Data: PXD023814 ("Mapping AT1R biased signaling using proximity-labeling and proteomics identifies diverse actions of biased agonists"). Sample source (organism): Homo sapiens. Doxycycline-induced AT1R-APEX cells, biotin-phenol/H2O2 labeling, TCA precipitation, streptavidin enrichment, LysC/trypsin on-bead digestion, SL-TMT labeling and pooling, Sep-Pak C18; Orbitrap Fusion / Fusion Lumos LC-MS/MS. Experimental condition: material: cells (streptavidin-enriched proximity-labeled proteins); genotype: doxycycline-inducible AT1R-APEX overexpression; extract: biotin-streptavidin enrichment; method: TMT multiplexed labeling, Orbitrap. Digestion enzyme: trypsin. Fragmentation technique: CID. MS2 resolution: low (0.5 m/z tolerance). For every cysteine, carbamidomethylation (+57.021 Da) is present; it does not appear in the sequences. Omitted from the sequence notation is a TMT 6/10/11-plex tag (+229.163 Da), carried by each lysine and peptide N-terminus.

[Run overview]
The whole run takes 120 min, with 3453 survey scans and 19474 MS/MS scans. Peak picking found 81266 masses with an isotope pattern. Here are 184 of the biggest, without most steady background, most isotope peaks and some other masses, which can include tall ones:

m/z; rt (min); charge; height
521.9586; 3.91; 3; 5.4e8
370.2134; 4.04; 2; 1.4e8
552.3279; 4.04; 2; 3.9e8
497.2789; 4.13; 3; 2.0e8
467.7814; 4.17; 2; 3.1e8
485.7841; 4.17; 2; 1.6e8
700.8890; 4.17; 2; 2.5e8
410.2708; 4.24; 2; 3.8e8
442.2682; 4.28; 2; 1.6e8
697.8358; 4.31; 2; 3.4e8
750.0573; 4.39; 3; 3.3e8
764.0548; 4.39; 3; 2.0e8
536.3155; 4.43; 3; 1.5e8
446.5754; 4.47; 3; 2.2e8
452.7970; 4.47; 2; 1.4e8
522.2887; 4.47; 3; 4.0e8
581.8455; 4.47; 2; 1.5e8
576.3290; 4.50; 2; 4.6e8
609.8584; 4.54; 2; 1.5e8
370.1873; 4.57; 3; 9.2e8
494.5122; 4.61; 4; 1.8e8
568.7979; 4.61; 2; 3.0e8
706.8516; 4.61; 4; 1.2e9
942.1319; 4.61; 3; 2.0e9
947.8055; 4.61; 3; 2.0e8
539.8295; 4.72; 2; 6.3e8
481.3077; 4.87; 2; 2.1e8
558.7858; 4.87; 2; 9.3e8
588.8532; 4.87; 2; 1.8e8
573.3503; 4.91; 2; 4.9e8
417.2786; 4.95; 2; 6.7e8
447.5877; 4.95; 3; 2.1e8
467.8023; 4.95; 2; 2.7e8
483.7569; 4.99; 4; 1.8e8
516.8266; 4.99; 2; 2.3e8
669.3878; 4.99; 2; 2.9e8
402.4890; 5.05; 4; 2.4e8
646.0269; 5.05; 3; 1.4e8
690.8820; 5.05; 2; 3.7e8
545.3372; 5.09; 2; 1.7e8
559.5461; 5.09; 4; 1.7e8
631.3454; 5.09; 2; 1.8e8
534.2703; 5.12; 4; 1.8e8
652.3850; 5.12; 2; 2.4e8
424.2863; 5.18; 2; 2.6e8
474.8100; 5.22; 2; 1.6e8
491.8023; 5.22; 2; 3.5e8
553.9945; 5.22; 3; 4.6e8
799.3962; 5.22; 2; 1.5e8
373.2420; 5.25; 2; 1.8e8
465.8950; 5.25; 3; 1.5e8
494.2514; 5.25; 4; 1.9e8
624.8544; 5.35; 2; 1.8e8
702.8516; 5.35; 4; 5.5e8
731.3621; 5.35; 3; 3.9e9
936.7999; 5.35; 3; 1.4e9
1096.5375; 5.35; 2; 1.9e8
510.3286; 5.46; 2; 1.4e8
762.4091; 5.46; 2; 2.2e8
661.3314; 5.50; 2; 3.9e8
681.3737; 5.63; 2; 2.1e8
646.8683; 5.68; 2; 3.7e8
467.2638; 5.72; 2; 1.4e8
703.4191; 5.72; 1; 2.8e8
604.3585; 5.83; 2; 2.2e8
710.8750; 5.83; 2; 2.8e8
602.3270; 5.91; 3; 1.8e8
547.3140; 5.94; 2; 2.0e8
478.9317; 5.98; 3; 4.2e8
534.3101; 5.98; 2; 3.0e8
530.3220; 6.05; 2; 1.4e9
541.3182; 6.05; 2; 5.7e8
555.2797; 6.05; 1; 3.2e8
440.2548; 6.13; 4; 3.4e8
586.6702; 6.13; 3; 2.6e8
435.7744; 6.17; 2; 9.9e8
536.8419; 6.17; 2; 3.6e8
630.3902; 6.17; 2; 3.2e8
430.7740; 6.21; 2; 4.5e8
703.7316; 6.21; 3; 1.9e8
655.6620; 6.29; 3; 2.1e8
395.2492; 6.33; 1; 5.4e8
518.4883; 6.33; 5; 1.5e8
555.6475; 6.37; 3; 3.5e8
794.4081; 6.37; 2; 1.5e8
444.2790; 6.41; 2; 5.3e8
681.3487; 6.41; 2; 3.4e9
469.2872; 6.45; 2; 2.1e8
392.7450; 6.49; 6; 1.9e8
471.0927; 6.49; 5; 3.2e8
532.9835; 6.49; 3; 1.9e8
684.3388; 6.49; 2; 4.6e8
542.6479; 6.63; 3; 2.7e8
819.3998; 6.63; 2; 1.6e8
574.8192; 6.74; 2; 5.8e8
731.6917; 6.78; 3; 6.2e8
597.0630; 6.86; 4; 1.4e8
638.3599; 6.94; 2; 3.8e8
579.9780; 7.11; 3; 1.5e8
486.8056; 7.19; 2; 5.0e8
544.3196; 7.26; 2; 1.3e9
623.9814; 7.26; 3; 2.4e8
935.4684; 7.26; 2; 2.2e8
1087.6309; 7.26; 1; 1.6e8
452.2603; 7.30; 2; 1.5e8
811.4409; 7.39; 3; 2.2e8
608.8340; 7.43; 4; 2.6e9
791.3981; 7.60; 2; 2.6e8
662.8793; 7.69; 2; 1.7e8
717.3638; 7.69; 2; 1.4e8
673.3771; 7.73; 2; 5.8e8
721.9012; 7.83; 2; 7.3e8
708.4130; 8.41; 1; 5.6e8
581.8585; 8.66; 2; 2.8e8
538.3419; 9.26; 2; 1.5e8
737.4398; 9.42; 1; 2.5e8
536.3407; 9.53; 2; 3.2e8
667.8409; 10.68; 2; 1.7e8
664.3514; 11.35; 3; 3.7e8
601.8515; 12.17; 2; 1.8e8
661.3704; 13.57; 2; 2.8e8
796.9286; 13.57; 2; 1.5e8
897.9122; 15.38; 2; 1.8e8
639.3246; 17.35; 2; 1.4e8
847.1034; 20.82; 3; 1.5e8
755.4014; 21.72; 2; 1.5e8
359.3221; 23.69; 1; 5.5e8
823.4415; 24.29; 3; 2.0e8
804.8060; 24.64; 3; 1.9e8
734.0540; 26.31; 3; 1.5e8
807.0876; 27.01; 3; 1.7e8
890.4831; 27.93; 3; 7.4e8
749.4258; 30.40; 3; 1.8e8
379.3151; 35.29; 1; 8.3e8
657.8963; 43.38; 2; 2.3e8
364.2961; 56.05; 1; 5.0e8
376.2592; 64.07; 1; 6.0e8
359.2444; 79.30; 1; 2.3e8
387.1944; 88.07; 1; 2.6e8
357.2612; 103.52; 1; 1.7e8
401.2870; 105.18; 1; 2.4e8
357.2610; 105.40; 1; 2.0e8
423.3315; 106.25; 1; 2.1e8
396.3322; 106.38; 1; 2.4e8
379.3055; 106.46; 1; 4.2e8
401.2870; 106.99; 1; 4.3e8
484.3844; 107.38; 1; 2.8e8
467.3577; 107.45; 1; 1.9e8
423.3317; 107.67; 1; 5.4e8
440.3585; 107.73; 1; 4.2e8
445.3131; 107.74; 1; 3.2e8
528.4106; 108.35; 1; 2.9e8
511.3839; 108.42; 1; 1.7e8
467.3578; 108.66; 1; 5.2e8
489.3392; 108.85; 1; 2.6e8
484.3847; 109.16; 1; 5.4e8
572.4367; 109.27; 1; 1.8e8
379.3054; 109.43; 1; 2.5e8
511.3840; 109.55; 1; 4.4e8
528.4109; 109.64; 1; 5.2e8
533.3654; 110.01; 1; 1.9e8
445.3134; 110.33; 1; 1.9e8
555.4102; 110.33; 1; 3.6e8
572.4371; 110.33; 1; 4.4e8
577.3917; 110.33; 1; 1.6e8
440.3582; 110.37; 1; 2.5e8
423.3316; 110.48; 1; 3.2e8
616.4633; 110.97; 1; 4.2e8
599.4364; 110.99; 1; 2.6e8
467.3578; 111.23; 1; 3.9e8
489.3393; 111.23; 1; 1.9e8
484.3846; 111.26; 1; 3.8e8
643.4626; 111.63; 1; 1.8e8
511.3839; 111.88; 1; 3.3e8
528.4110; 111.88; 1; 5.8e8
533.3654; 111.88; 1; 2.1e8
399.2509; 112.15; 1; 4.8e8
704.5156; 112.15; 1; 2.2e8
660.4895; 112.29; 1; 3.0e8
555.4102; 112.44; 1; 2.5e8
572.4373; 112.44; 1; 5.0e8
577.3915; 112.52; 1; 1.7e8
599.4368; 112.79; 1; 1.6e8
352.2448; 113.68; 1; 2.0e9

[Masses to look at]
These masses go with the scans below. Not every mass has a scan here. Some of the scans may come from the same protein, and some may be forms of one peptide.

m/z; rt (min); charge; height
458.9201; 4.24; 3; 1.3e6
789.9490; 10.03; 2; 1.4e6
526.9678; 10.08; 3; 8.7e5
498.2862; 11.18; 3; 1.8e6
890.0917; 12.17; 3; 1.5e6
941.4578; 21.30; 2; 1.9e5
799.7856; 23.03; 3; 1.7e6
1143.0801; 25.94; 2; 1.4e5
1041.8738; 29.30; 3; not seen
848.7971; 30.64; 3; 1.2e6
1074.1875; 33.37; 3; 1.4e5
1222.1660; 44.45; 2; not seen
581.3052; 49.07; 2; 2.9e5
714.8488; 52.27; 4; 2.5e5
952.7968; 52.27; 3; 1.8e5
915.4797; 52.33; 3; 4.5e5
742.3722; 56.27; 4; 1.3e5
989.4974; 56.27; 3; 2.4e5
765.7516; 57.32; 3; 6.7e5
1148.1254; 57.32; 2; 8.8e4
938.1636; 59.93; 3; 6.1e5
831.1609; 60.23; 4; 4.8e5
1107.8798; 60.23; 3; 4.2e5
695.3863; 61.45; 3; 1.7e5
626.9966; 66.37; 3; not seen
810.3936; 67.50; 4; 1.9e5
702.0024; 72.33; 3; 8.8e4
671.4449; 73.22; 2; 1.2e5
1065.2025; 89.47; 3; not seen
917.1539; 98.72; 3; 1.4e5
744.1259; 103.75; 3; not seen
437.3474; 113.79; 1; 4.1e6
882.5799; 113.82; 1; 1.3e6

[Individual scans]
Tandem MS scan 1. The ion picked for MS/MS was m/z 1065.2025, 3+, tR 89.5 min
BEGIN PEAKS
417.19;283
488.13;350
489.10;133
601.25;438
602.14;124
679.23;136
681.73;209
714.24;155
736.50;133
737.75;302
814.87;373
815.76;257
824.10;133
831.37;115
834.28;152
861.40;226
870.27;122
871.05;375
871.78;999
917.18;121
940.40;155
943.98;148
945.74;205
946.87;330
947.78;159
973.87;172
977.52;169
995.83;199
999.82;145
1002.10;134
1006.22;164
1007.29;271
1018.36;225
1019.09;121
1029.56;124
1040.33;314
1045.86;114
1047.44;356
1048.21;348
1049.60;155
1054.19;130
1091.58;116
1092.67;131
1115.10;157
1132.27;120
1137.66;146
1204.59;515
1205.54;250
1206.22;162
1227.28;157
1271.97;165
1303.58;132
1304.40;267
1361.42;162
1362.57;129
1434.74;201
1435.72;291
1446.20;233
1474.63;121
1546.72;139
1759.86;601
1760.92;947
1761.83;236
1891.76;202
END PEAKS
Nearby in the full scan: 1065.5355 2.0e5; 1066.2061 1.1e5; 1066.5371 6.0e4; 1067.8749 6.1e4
Peptide: FDLDGDNPEEIATIMVNNDFILAIER - 0.99
Peak assignments: b14 = 1759.86, y10 = 1204.59, y5 = 601.25, b13-H2O(2+) = 814.87, y4 = 488.13, b11(2+) = 737.75, y3 = 417.19, y10 13C = 1205.54, b24(2+) = 1446.20, y7 = 861.40, b15(2+) = 945.74, y12 = 1434.74, b16(2+) = 995.83, b10 = 1361.42, y6 = 714.24, b13(2+) = 824.10, y4 13C = 489.10, y11 = 1303.58, b10 13C = 1362.57, y5 13C = 602.14, y16(2+) = 917.18, b11 = 1474.63, y18(2+) = 1045.86

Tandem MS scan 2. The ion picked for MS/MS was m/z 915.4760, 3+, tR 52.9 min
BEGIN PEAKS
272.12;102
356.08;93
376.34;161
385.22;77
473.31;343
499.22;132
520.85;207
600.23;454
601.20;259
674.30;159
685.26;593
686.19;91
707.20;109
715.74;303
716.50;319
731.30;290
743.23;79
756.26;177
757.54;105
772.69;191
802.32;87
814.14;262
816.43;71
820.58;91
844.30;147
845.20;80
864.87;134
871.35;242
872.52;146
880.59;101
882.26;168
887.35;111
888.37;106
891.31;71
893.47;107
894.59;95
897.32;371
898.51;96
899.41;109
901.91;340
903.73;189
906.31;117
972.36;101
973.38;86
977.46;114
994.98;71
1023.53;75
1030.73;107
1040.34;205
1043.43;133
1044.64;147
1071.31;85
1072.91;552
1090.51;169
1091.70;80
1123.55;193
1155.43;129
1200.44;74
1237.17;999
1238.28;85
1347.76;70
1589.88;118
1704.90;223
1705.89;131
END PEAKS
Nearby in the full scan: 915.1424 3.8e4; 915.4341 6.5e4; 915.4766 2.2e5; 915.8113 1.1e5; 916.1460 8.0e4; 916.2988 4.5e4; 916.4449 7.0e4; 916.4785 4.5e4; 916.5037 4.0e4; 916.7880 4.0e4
Peptide: VWDIAYLQEIEDPEEPDPK - 0.99
Peak assignments: y4 = 685.26, y2 = 473.31, b13(2+) = 901.91, b10(2+) = 731.30, y5 or b5 = 814.14, b12 = 1704.90, y7(2+) = 520.85, y7 = 1040.34, b7 = 1090.51, y1 = 376.34, b9(2+) = 674.30, b12 13C = 1705.89, y8 = 1155.43, b11 = 1589.88, b6 = 977.46, b15(2+) = 1030.73, y4 13C = 686.19, b7 13C = 1091.70, b4 = 743.23, y7-NH3 = 1023.53, b9 = 1347.76

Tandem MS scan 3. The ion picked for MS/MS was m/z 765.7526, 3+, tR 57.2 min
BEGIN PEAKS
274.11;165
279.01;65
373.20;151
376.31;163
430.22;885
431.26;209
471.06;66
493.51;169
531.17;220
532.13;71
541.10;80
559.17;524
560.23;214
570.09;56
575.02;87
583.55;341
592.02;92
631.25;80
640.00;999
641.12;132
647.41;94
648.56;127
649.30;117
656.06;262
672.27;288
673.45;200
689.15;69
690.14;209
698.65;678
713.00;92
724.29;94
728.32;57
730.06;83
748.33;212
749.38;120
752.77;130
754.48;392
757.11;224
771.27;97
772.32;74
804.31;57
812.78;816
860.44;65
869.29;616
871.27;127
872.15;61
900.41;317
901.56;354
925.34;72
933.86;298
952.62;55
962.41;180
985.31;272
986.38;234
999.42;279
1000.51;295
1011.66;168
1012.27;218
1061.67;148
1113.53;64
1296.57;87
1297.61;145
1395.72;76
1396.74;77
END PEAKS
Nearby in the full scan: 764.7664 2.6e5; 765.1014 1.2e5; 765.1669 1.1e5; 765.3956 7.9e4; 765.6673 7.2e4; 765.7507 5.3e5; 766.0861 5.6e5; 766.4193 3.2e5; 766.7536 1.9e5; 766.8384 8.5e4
Peptide: SVDPENNPTLVEVLEGVVR - 0.99
Peak assignments: b10-H2O(2+) = 640.00, y4 = 430.22, b13(2+) = 812.78, b11(2+) = 698.65, b14(2+) = 869.29, y5 = 559.17, y8 = 900.41, b15(2+) = 933.86, y6 = 672.27, y9 = 999.42, b7 = 985.31, y12(2+) = 656.06, b3 = 531.17, y5 13C = 560.23, y4 13C = 431.26, b16(2+) = 962.41, b17(2+) = 1011.66, y2 = 274.11, y3 = 373.20, b6 = 871.27, b10(2+) = 648.56, y7 = 771.27, y13(2+) = 713.00, b9(2+) = 592.02, b10 = 1296.57, y5-H2O = 541.10, b11 13C = 1396.74, b11 = 1395.72, b3 13C = 532.13, b11-H2O(2+) = 689.15, b6 13C = 872.15

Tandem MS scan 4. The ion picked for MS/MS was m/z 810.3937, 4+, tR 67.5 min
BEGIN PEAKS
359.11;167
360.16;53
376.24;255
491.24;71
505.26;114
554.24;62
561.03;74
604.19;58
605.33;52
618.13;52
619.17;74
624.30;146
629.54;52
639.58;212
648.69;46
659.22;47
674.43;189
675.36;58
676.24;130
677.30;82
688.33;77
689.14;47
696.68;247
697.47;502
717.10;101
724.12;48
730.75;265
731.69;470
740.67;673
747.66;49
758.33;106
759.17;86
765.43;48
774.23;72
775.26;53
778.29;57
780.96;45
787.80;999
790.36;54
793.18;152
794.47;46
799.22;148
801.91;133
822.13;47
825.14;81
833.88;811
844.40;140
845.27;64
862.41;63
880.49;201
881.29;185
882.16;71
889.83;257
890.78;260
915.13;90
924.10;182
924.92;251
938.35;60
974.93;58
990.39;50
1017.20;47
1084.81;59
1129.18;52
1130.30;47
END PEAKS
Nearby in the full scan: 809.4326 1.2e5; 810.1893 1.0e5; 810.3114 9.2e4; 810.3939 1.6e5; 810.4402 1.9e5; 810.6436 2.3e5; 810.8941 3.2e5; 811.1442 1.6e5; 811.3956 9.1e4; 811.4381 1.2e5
Peptide: EPPAYGPMCDILWSDPLEDFGNEK - 0.99
Peak assignments: b12(2+) = 787.80, y12(2+) = 833.88, y11(2+) = 740.67, b11(2+) = 730.75, y13(2+) = 889.83, y1 = 376.24, b13(2+) = 880.49, b10(2+) = 674.43, b14(2+) = 924.10, b1 = 359.11, b4 = 624.30, b6 = 844.40, y4 = 676.24, y2 = 505.26, b14-H2O(2+) = 915.13, b6 13C = 845.27, y6 = 938.35, b12-H2O(2+) = 778.29, b1 13C = 360.16

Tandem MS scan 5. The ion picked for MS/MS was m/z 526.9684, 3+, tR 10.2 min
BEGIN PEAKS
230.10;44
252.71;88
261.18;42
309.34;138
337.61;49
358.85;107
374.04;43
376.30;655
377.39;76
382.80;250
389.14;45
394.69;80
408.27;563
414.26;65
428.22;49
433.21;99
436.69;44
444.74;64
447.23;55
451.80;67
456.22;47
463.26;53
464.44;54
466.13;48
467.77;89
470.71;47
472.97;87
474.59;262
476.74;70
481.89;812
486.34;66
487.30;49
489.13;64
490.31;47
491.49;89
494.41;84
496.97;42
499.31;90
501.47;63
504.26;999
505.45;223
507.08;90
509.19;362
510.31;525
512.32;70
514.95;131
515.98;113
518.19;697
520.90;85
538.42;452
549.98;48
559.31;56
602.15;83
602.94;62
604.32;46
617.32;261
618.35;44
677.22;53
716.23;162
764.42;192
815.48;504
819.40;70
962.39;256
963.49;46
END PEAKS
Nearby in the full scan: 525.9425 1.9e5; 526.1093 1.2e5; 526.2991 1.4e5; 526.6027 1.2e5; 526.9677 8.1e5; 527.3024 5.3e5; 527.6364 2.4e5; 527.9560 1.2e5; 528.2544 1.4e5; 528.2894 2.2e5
Peptide: DDQQVFIQK - 0.99
Peak assignments: y2 = 504.26, b6(2+) = 481.89, y1 = 376.30, b5(2+) = 408.27, b5 = 815.48, b7(2+) = 538.42, y3 = 617.32, b6 = 962.39, y4(2+) = 382.80, y2 13C = 505.45, y4 = 764.42, b4 = 716.23, y3(2+) = 309.34, b4(2+) = 358.85, y2(2+) = 252.71, p-H2O(3+) = 520.90, b8(2+) = 602.15, y1 13C = 377.39, y2-H2O = 486.34, b6 13C = 963.49, y3 13C = 618.35

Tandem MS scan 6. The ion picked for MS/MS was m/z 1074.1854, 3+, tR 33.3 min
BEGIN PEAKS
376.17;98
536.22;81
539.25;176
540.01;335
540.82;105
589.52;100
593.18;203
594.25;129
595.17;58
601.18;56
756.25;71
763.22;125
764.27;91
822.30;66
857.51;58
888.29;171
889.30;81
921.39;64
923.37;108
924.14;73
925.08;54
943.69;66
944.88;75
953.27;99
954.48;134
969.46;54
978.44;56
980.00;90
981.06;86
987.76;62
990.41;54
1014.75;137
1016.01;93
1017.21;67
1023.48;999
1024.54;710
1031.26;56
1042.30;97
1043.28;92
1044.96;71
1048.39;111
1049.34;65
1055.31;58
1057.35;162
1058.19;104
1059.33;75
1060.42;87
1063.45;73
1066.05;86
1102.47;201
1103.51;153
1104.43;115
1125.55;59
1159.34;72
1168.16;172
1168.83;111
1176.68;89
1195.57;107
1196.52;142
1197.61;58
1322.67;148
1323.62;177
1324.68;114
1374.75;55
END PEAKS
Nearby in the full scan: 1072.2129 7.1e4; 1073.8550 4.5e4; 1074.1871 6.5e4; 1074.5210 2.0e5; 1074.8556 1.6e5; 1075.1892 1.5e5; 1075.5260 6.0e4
Peptide: EELGTETLGYCTDFQAVPGCGIGCK - 0.99
Peak assignments: y3 = 593.18, b8 = 1102.47, y8(2+) = 539.25, b6 = 888.29, b8 13C = 1103.51, b10 = 1322.67, y5 = 763.22, y6 = 923.37, y1 = 376.17, y8-NH3 or y17(2+) = 1060.42, b6 13C = 889.30, y2 = 536.22, b17-H2O(2+) = 1063.45, b3 = 601.18, y16(2+) = 1031.26, b15-H2O(2+) = 978.44

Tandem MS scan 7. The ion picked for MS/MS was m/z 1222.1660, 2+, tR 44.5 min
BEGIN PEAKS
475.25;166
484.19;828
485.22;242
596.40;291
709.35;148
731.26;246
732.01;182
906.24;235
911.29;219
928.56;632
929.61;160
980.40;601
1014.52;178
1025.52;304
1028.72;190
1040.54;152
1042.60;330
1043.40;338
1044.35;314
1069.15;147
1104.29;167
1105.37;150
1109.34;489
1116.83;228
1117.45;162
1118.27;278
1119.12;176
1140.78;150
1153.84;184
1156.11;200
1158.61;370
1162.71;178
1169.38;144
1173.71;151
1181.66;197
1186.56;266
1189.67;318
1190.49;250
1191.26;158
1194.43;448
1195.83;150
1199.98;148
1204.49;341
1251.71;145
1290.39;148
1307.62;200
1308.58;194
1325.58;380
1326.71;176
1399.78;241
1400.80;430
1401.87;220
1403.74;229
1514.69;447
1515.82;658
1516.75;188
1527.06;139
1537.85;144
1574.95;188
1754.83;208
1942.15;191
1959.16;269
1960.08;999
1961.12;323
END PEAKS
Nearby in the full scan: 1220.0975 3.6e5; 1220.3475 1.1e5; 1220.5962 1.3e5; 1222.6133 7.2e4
Peptide: VCPVLIELTAPDSNDDVK - 0.90
Peak assignments: b10 = 1325.58, y9 = 1189.67, y8 = 1118.27, y9 13C = 1190.49, y6 = 906.24, y11 = 1403.74, b6 = 911.29, b10-H2O = 1307.62, b10-H2O 13C = 1308.58, b10 13C = 1326.71, y8 13C = 1119.12, y2 = 475.25, b7 = 1040.54, y10 = 1290.39, b12 = 1537.85

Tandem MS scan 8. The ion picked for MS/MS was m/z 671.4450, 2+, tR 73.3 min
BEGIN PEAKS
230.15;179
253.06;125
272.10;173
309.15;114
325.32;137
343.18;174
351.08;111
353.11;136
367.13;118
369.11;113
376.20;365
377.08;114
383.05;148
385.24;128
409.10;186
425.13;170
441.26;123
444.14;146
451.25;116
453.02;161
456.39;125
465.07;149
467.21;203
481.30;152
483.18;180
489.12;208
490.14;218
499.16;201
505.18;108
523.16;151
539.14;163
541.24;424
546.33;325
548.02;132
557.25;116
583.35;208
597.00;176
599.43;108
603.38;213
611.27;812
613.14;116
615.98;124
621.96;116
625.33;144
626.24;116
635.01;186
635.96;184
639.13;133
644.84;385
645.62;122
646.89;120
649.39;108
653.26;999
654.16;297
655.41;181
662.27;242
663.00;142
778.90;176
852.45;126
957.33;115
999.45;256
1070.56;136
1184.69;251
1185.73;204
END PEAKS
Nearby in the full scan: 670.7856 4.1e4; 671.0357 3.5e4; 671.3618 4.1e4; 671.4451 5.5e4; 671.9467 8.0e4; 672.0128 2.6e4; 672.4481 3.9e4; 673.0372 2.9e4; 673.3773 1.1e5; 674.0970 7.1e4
Peptide: LFLLQLIPR - 0.90
Peak assignments: y8 = 999.45, p-H2O(2+) = 662.27, b2 = 490.14, b3 = 603.38, b1 = 343.18, y2 = 272.10, b7 = 1070.56, y3 = 385.24, y7 = 852.45, y3-H2O = 367.13, b6 = 957.33

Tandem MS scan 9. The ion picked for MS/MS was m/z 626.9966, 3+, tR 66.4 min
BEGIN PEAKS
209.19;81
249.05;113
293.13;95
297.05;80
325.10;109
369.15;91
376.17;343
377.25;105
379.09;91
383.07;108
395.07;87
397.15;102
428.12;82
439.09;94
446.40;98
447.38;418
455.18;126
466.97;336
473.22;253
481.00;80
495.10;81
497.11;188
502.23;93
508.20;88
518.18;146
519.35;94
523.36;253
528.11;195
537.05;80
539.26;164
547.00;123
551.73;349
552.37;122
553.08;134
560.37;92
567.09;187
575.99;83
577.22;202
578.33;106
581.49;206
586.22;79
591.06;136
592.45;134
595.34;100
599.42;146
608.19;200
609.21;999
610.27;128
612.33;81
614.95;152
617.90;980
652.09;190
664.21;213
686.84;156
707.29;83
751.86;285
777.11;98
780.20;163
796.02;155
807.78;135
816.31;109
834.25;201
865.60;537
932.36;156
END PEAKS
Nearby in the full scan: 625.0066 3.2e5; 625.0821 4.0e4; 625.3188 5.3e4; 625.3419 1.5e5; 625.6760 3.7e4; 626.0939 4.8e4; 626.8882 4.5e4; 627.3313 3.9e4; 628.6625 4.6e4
Peptide: SLEMLELGLSEAQVM - 0.90
Peak assignments: b14(2+) = 865.60, b8(2+) = 551.73, b12(2+) = 751.86, b7(2+) = 523.36, y6 = 664.21, y5 = 577.22, y8 = 834.25, b9(2+) = 608.19, b6 = 932.36, y2 = 249.05, y11-H2O(2+) = 586.22

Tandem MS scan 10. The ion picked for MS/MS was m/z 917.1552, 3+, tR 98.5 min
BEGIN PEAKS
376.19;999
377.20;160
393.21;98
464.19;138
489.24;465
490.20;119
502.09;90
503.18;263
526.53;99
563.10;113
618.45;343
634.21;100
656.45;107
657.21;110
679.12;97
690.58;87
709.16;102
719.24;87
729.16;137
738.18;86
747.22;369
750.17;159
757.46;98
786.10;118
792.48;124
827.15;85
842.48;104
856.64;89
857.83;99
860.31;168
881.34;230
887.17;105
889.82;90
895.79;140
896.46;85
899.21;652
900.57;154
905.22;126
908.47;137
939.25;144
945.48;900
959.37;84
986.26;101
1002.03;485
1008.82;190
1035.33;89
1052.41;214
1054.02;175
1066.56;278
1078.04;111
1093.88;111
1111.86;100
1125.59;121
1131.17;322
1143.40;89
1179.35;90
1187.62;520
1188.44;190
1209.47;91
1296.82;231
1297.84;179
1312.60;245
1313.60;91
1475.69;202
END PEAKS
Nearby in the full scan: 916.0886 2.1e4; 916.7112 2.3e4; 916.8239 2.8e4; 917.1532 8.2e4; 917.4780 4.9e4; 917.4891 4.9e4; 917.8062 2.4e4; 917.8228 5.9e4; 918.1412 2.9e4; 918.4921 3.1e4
Peptide: CLPPEIIMEYGEEVLEEIK - 0.99
Peak assignments: y1 = 376.19, b14(2+) = 945.48, b18(2+) = 1187.62, b15(2+) = 1002.03, y2 = 489.24, y4 = 747.22, y3 = 618.45, b17(2+) = 1131.17, b16(2+) or y16-H2O(2+) = 1066.56, b2 = 503.18, b9 = 1312.60, b7 = 1052.41, b10 = 1475.69, y5 = 860.31, y1 13C = 377.20, b6 = 939.25, b13(2+) = 895.79, y2 13C = 490.20, b9(2+) = 657.21, y5-H2O = 842.48, b9 13C = 1313.60, y10(2+) = 719.24, b10(2+) = 738.18, y6 = 959.37

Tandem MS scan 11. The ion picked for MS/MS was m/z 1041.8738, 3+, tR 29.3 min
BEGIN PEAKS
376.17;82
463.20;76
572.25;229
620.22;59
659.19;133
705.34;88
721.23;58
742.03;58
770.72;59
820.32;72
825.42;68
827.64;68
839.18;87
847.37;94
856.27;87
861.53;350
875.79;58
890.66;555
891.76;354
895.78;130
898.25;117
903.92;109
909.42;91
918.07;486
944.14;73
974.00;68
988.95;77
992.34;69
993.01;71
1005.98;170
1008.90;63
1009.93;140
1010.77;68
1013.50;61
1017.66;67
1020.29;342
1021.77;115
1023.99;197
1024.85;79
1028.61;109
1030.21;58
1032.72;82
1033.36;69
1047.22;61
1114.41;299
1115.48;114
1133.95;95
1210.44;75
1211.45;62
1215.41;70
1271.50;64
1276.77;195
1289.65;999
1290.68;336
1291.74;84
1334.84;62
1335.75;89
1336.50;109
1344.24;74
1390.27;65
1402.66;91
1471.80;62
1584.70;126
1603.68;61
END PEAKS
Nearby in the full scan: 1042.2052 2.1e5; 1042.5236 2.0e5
Peptide: VQN[Deamidated]GGIVTDTPASNHLPGWEDIESK - 0.90
Peak assignments: y9 = 1289.65, b16(2+) = 918.07, b15(2+) = 861.53, y9 13C = 1290.68, b9 = 1114.41, b3 = 572.25, y22(2+) = 1276.77, y16(2+) = 1005.98, b14 = 1584.70, b7 = 898.25, b9 13C = 1115.48, b16-NH3(2+) or b16-H2O(2+) = 909.42, y10 = 1402.66, y4 = 705.34, y1 = 376.17, y2 = 463.20, y5 = 820.32, b10 = 1215.41, y12(2+) = 827.64, y9-H2O = 1271.50

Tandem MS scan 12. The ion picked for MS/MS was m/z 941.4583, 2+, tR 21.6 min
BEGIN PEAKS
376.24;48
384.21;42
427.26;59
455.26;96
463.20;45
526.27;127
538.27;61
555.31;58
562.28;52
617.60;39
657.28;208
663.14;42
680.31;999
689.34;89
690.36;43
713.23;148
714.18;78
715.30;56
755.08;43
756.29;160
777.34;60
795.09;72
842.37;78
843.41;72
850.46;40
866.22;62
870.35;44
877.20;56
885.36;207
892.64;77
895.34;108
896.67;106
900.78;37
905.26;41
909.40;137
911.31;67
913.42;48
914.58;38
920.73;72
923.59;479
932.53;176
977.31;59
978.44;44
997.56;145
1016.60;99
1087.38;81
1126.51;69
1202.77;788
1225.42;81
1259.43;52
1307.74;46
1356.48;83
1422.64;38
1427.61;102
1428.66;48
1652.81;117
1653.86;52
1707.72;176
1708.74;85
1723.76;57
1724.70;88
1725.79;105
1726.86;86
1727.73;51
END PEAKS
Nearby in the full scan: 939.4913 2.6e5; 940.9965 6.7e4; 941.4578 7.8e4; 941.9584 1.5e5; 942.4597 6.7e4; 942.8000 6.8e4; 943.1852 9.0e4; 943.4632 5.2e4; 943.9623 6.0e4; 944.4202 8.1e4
Peptide: PGAAMVEMADGYAVDR - 0.99
Peak assignments: y6 = 680.31, b10 = 1202.77, b5 = 657.28, b7 = 885.36, p-H2O(2+) = 932.53, b15 = 1707.72, b6 = 756.29, y9 = 997.56, b4 = 526.27, y13 = 1427.61, b8 = 1016.60, b3 = 455.26, b15 13C = 1708.74, y12 = 1356.48, y11 = 1225.42, b9 = 1087.38, y10 = 1126.51, y8 = 866.22, y7-H2O = 777.34, a3 = 427.26, b11 = 1259.43, y13 13C = 1428.66, b2 = 384.21, y6-NH3 = 663.14, b12 = 1422.64

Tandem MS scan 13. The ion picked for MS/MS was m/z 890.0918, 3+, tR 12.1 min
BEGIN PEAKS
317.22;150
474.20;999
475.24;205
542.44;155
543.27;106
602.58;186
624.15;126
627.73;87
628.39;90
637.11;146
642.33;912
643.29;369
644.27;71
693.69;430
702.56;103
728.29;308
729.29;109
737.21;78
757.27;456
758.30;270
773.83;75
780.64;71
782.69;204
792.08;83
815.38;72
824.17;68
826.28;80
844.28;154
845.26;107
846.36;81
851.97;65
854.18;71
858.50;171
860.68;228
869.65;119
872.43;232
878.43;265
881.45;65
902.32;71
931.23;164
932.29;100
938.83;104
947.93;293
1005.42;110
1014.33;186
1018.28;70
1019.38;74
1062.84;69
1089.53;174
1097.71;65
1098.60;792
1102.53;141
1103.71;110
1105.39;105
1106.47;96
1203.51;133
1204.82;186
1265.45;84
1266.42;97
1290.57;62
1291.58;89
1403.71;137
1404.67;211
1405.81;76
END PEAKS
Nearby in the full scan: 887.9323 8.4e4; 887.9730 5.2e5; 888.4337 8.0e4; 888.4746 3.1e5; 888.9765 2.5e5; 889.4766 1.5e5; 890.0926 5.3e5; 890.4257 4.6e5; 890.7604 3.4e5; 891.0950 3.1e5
Peptide: SPGASVSSSLTSLCSSSSDPAPSDR - 0.99
Peak assignments: y4 = 474.20, y6 = 642.33, y7 = 757.27, b13-H2O(2+) = 693.69, y6 13C = 643.29, b6 = 728.29, y7 13C = 758.30, y4 13C = 475.24, b14(2+) = 782.69, b19(2+) = 1014.33, y9 = 931.23, b4 = 542.44, y8 = 844.28, b1 = 317.22, b10 = 1102.53, b13 = 1403.71, b11 = 1203.51, y12-H2O(2+) or y6-H2O = 624.15, b16(2+) = 869.65, b10 13C = 1103.71, b6 13C = 729.29, y8 13C = 845.26, y11 = 1105.39, b13(2+) = 702.56, y9 13C = 932.29, y12 = 1265.45, b7 = 815.38, b8 = 902.32, y10 = 1018.28, b20(2+) = 1062.84, b12 = 1290.57

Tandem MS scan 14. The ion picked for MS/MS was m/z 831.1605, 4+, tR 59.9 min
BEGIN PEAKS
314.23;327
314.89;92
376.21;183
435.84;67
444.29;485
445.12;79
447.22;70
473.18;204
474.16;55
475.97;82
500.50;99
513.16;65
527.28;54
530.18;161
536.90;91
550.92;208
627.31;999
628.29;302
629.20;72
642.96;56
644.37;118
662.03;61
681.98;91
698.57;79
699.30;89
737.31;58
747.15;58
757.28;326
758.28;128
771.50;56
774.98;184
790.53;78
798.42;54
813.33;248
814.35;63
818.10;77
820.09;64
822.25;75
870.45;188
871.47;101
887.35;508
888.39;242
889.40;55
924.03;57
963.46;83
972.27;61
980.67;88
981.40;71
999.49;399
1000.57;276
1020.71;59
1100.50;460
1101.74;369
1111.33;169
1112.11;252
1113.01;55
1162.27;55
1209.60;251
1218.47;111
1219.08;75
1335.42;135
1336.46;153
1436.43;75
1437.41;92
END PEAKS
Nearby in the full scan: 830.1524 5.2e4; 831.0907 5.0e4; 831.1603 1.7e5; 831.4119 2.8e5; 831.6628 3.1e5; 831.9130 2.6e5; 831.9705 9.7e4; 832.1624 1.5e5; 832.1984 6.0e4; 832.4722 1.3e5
Peptide: EVWLLETPQADDFWCEGEPYPGPK - 0.99
Peak assignments: y4 = 627.31, y6 or b13(2+) = 887.35, y6(2+) = 444.29, b7 = 1100.50, b6 = 999.49, y4(2+) = 314.23, b4 = 757.28, y4 13C = 628.29, b6 13C = 1000.57, b7(2+) = 550.92, y2 = 473.18, b5 = 870.45, y11(2+) = 774.98, y1 = 376.21, y17(2+) = 1111.33, y3 = 530.18, b4 13C = 758.28, b3 = 644.37, b18(2+) = 1218.47, b5 13C = 871.47, y10(2+) = 681.98, b14(2+) = 980.67, y14(2+) = 963.46, b6-H2O = 981.40, y3-NH3 = 513.16, y2 13C = 474.16

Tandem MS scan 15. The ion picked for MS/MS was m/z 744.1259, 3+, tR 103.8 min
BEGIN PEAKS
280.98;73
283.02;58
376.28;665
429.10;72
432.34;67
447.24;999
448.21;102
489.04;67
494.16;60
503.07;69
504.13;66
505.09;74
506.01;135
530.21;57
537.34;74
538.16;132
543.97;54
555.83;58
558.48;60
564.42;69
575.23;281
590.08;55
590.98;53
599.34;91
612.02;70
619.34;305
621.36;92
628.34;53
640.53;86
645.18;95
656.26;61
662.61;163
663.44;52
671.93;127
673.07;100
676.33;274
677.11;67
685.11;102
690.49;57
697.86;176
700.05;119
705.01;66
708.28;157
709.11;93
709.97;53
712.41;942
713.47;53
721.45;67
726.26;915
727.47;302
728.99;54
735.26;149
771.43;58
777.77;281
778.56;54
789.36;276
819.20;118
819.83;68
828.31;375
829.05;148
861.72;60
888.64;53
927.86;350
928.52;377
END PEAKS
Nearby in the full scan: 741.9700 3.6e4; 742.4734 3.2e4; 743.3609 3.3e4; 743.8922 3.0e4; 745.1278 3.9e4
Peptide: LAVNVMGTLLTVLTQAK - 0.90
Peak assignments: y2 = 447.24, b12-H2O(2+) = 712.41, b5 = 726.26, y1 = 376.28, b16(2+) = 928.52, b14(2+) = 828.31, y3 = 575.23, b13(2+) = 777.77, y5 = 789.36, y4 = 676.33, b5-H2O = 708.28, b11(2+) = 671.93, y2 13C = 448.21, b5-H2O 13C = 709.11, b10(2+) = 621.36, a4 or y9-H2O(2+) = 599.34, b12(2+) = 721.45, y5-H2O = 771.43

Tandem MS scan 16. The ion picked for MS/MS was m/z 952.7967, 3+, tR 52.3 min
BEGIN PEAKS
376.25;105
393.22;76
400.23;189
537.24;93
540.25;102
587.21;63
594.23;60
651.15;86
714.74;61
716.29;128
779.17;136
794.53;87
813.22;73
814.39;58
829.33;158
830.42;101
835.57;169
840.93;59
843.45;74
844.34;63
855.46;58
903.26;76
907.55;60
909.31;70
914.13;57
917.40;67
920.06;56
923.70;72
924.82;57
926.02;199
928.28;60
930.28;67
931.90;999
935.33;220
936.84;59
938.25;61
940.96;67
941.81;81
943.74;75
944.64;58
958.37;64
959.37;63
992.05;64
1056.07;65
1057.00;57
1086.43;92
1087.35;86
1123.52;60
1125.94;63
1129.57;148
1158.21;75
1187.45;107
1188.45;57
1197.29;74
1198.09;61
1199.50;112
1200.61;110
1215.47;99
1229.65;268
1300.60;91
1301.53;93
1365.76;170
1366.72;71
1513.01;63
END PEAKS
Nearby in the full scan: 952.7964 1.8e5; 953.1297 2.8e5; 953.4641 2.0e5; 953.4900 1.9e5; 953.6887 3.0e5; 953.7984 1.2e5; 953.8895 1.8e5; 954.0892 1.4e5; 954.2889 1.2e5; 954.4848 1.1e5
Peptide: EVEELEQLTQQLMQDM[Oxidation]EHPQR - 0.95
Peak assignments: y3 = 400.23, b12(2+) = 835.57, b5 or y13(2+) = 829.33, b11(2+) or y12(2+) = 779.17, b4 = 716.29, b8 = 1199.50, y9 = 1187.45, y4 = 537.24, b7 = 1086.43, b9 or y10 = 1300.60, y10(2+) or b9(2+) = 651.15, y6 = 813.22, b6 = 958.37, b3 = 587.21, y7 = 928.28, y9(2+) = 594.23, y9 13C = 1188.45

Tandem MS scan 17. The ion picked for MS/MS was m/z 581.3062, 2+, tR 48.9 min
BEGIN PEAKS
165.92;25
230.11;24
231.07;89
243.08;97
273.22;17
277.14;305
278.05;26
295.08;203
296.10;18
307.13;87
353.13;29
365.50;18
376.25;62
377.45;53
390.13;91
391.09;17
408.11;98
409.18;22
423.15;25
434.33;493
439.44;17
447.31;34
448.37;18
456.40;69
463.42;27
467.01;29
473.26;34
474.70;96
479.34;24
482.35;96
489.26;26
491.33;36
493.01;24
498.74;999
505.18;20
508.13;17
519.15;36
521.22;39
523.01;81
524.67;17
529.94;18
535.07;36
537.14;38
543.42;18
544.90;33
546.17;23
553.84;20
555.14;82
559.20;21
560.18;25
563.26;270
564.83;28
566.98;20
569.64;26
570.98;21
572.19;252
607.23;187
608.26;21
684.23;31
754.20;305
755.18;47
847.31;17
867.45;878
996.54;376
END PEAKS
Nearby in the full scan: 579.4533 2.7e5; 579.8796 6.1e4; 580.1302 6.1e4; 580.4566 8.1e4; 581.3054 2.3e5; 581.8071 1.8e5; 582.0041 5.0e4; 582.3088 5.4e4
Peptide: DYVFIEF - 0.99
Peak assignments: b5 = 867.45, b6 = 996.54, b4 = 754.20, p-H2O(2+) = 572.19, y2 = 295.08, b3 = 607.23, y3 = 408.11, y3-H2O = 390.13, y4 = 555.14, b4 13C = 755.18, y4-H2O = 537.14, y1 = 165.92, y3 13C = 409.18, b3 13C = 608.26, b2 = 508.13, y3-H2O 13C = 391.09

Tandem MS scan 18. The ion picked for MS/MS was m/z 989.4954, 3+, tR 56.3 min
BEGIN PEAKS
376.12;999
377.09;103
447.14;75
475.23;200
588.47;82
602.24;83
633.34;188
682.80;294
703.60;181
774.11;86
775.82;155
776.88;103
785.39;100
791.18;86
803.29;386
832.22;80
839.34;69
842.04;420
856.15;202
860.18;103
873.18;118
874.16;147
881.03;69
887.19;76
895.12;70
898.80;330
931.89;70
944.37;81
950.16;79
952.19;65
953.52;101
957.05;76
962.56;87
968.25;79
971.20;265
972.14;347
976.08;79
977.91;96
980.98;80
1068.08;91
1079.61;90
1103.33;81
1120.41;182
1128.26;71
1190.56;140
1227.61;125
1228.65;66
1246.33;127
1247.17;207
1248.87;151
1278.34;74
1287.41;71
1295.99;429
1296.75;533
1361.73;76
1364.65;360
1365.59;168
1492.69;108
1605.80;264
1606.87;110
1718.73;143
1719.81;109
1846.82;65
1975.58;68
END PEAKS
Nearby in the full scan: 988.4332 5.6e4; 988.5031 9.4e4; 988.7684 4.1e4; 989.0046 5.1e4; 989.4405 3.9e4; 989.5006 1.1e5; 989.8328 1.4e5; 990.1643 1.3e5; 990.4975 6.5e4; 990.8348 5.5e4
Peptide: LDNCSMEDAVQILQQCEDLVK - 0.99
Peak assignments: y1 = 376.12, b20(2+) = 1295.99, b12(2+) = 803.29, b10 = 1364.65, b10(2+) = 682.80, b12 = 1605.80, y2 = 475.23, b9(2+) = 633.34, y7 = 1120.41, y4 = 703.60, b10 13C = 1365.59, y8 = 1248.87, b13 = 1718.73, y19-H2O(2+) or b19(2+) = 1246.33, b12 13C = 1606.87, b13 13C = 1719.81, b11 = 1492.69, y1 13C = 377.09, b13(2+) = 860.18, b16(2+) = 1068.08, b7 = 1079.61, y3 = 588.47, y14(2+) = 944.37, b6 = 950.16, y9 = 1361.73, y13(2+) = 887.19, b14 = 1846.82

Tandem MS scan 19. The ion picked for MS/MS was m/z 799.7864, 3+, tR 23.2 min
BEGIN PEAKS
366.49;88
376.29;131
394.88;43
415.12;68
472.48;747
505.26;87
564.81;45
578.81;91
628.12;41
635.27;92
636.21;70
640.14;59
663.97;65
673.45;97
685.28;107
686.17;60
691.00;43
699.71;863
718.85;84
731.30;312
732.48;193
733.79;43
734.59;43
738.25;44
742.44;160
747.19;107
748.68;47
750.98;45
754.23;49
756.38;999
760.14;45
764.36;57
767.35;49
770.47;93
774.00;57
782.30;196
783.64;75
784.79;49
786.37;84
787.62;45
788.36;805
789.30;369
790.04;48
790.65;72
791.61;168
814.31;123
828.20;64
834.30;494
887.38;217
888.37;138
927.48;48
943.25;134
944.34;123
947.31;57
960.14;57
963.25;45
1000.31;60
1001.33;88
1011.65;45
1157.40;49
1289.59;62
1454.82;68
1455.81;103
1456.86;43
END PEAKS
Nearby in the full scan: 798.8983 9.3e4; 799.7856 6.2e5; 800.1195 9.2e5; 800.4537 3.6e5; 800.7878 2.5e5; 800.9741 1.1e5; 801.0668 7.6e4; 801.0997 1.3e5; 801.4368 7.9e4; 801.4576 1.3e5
Peptide: RELAEN[Deamidated]GGVLQLVGPEEK - 0.90
Peak assignments: b12(2+) = 756.38, y11(2+) or b11(2+) = 699.71, y5 = 788.36, b6(2+) = 472.48, b14(2+) = 834.30, y5 13C = 789.30, y4 = 731.30, y6 = 887.38, y4 13C = 732.48, y6 13C = 888.37, b6 = 943.25, y1 = 376.29, b12-H2O(2+) or b12-NH3(2+) = 747.19, y5-H2O = 770.47, b10(2+) = 635.27, b9(2+) = 578.81, y4(2+) = 366.49, y2 = 505.26, y12-H2O(2+) = 718.85, y12 = 1454.82, b5 = 828.20, y8(2+) = 564.81, b17(2+) = 1011.65, y5(2+) = 394.88, b3 = 628.12

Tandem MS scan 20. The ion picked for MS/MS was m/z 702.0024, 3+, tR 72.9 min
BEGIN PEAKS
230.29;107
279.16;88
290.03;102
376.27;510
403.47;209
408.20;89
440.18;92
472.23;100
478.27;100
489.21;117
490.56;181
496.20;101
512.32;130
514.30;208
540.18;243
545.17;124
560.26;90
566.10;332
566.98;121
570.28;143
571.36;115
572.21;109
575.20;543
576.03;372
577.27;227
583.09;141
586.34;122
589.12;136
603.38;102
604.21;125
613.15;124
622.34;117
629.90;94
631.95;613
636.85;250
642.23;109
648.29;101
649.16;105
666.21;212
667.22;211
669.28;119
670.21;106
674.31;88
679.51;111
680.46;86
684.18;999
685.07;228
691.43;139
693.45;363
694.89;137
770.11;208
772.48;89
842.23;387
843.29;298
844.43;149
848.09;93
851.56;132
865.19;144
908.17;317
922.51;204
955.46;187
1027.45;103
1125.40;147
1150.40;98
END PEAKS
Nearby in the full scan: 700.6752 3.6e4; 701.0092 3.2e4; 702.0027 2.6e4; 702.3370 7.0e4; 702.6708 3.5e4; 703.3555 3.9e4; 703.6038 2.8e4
Peptide: NEDEMMVAIFEYIDR - 0.90
Peak assignments: b9(2+) = 631.95, b8(2+) = 575.20, y6 = 842.23, y4 = 566.10, b13(2+) = 908.17, b11(2+) = 770.11, y7 = 955.46, y9 = 1125.40, b12(2+) = 851.56, y4 13C = 566.98, y2 = 290.03, y7(2+) = 478.27, b5 = 848.09

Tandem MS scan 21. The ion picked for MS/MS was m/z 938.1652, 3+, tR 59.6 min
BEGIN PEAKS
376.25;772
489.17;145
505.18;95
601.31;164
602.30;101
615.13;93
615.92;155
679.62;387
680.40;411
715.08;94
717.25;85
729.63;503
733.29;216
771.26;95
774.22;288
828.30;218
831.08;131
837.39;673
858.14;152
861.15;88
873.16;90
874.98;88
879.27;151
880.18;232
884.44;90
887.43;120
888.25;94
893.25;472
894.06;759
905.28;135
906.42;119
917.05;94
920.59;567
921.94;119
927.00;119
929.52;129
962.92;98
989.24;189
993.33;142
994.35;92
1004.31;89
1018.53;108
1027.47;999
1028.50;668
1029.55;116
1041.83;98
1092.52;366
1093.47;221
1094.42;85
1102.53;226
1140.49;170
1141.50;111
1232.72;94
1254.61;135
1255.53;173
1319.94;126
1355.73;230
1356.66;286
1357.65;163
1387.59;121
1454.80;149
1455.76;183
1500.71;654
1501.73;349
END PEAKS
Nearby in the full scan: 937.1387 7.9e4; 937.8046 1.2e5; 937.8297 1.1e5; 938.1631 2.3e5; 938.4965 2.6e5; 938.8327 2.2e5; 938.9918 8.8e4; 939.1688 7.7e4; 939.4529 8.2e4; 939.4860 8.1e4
Peptide: MQEDFLVHEVTNLPVTEALIER - 0.99
Peak assignments: y9 = 1027.47, b12(2+) = 837.39, y9 13C = 1028.50, b10(2+) = 729.63, b13(2+) = 893.25, b9(2+) = 679.62, b7 = 1092.52, y12 = 1355.73, b7 13C = 1093.47, b4 = 733.29, y10 = 1140.49, y5 = 601.31, y13 = 1454.80, b2 = 489.17, b6 = 993.33, y11 = 1254.61, b21(2+) = 1319.94, y10 13C = 1141.50, b16(2+) = 1041.83, b6 13C = 994.35, b13-H2O(2+) = 884.44, y15(2+) = 861.15

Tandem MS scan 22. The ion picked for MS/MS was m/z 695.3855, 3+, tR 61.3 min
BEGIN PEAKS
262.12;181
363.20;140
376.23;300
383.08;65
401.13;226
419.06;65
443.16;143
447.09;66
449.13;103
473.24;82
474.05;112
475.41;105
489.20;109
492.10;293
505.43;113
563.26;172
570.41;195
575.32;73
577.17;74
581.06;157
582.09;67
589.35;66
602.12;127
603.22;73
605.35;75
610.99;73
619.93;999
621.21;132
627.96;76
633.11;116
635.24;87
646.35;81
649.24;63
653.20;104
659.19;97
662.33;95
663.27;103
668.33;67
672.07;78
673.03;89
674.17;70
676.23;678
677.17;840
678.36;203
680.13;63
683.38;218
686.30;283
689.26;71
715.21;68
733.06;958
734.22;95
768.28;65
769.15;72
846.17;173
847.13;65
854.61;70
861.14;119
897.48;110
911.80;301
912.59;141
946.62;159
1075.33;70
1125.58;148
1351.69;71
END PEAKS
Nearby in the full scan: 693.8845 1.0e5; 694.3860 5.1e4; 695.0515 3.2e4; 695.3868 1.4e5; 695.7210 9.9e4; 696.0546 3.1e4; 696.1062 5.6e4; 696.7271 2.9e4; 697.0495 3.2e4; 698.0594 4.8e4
Peptide: NVPLDEIDLLIQETSR - 0.99
Peak assignments: b9(2+) = 619.93, b11(2+) or y6 = 733.06, b10(2+) = 676.23, b14(2+) = 911.80, y4 = 492.10, y2 = 262.12, y7 = 846.17, b8(2+) = 563.26, b15-H2O(2+) = 946.62, b8 = 1125.58, b2 = 443.16, y3 = 363.20, y5-H2O = 602.12, y4-H2O = 474.05, b6 = 897.48, b4 = 653.20, y11(2+) = 659.19, b4-H2O = 635.24, b10 = 1351.69, y6-H2O = 715.21, y7 13C = 847.13, b5 = 768.28

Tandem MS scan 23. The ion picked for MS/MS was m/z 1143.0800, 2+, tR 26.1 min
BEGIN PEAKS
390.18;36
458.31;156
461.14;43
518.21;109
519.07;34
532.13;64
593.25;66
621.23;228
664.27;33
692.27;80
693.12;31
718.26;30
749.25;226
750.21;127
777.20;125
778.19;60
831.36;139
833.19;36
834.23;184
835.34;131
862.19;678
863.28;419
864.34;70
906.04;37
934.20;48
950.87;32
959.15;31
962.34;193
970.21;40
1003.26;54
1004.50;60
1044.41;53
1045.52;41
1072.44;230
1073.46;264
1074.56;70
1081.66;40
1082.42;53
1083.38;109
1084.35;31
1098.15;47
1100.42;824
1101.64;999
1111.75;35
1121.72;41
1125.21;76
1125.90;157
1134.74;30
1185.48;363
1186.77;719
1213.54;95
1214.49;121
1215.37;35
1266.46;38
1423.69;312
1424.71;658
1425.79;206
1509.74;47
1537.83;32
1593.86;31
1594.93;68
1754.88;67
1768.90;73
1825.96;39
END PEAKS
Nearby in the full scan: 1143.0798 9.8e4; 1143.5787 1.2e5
Peptide: CAACGLPILPPEGSDETIR - 0.99
Peak assignments: y10 = 1100.42, b6 = 862.19, b6 13C = 863.28, b9 = 1185.48, y13 = 1423.69, b8 = 1072.44, b5 = 749.25, a6 = 834.23, b5 13C = 750.21, y7 = 777.20, y4 = 518.21, y10-NH3 = 1083.38, y11 = 1213.54, b4 = 692.27, b3 = 532.13, y7 13C = 778.19, y9 = 1003.26, y10-H2O = 1082.42, a8 = 1044.41, b2 = 461.14, b1 = 390.18, y4 13C = 519.07, a4 = 664.27, y10-NH3 13C = 1084.35, b4 13C = 693.12, y15 = 1593.86

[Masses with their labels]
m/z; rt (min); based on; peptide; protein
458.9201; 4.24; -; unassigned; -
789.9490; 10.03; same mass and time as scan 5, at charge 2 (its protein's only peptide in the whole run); DDQQVFIQK; KCTD3 (or a close relative) (rests on one peptide)
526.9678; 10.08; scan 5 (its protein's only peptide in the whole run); DDQQVFIQK; KCTD3 (or a close relative) (rests on one peptide)
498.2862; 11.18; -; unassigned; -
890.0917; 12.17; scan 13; SPGASVSSSLTSLCSSSSDPAPSDR; NHSL3
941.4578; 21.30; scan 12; PGAAMVEMADGYAVDR; HNRNPL
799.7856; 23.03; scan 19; RELAEN[Deamidated]GGVLQLVGPEEK; NHSL3
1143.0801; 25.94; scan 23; CAACGLPILPPEGSDETIR; LIMD1
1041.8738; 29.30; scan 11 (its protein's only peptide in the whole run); VQN[Deamidated]GGIVTDTPASNHLPGWEDIESK; SLC19A2 (rests on one peptide)
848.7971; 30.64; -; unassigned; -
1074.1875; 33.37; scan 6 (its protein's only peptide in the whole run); EELGTETLGYCTDFQAVPGCGIGCK; ATP7B (rests on one peptide)
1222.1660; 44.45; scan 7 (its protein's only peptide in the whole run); VCPVLIELTAPDSNDDVK; PPP4R1 (rests on one peptide)
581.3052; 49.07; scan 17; DYVFIEF; PTGES3
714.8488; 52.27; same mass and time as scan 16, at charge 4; EVEELEQLTQQLMQDM[Oxidation]EHPQR; ZYX
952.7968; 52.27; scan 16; EVEELEQLTQQLMQDM[Oxidation]EHPQR; ZYX
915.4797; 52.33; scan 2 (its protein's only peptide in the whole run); VWDIAYLQEIEDPEEPDPK; WDR3 (rests on one peptide)
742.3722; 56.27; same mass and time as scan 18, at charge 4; LDNCSMEDAVQILQQCEDLVK; GRIP1
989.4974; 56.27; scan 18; LDNCSMEDAVQILQQCEDLVK; GRIP1
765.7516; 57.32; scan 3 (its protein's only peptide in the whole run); SVDPENNPTLVEVLEGVVR; TNPO3 (rests on one peptide)
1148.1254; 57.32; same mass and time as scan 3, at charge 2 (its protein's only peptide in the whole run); SVDPENNPTLVEVLEGVVR; TNPO3 (rests on one peptide)
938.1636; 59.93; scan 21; MQEDFLVHEVTNLPVTEALIER; TBC1D10B
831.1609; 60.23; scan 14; EVWLLETPQADDFWCEGEPYPGPK; ADO
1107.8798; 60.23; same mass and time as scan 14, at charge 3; EVWLLETPQADDFWCEGEPYPGPK; ADO
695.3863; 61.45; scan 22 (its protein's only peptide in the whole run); NVPLDEIDLLIQETSR; LIMK1 (rests on one peptide)
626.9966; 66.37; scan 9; SLEMLELGLSEAQVM; KLC1
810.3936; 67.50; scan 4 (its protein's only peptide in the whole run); EPPAYGPMCDILWSDPLEDFGNEK; PPP3CA (rests on one peptide)
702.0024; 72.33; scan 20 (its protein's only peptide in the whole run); NEDEMMVAIFEYIDR; XRN2 (rests on one peptide)
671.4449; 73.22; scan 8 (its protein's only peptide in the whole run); LFLLQLIPR; FANCA (rests on one peptide)
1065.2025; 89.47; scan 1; FDLDGDNPEEIATIMVNNDFILAIER; WNK1
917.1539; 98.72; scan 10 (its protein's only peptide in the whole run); CLPPEIIMEYGEEVLEEIK; NEK3 (rests on one peptide)
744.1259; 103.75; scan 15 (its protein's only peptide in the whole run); LAVNVMGTLLTVLTQAK; INTS2 (rests on one peptide)
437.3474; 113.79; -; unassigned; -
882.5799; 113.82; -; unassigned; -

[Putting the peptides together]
- Scans 13 and 19: 2 peptides of NHS-like protein 3 (NHSL3, Q9P206). These scans cover residues 562-586 and 1005-1022 of its 1035 residues.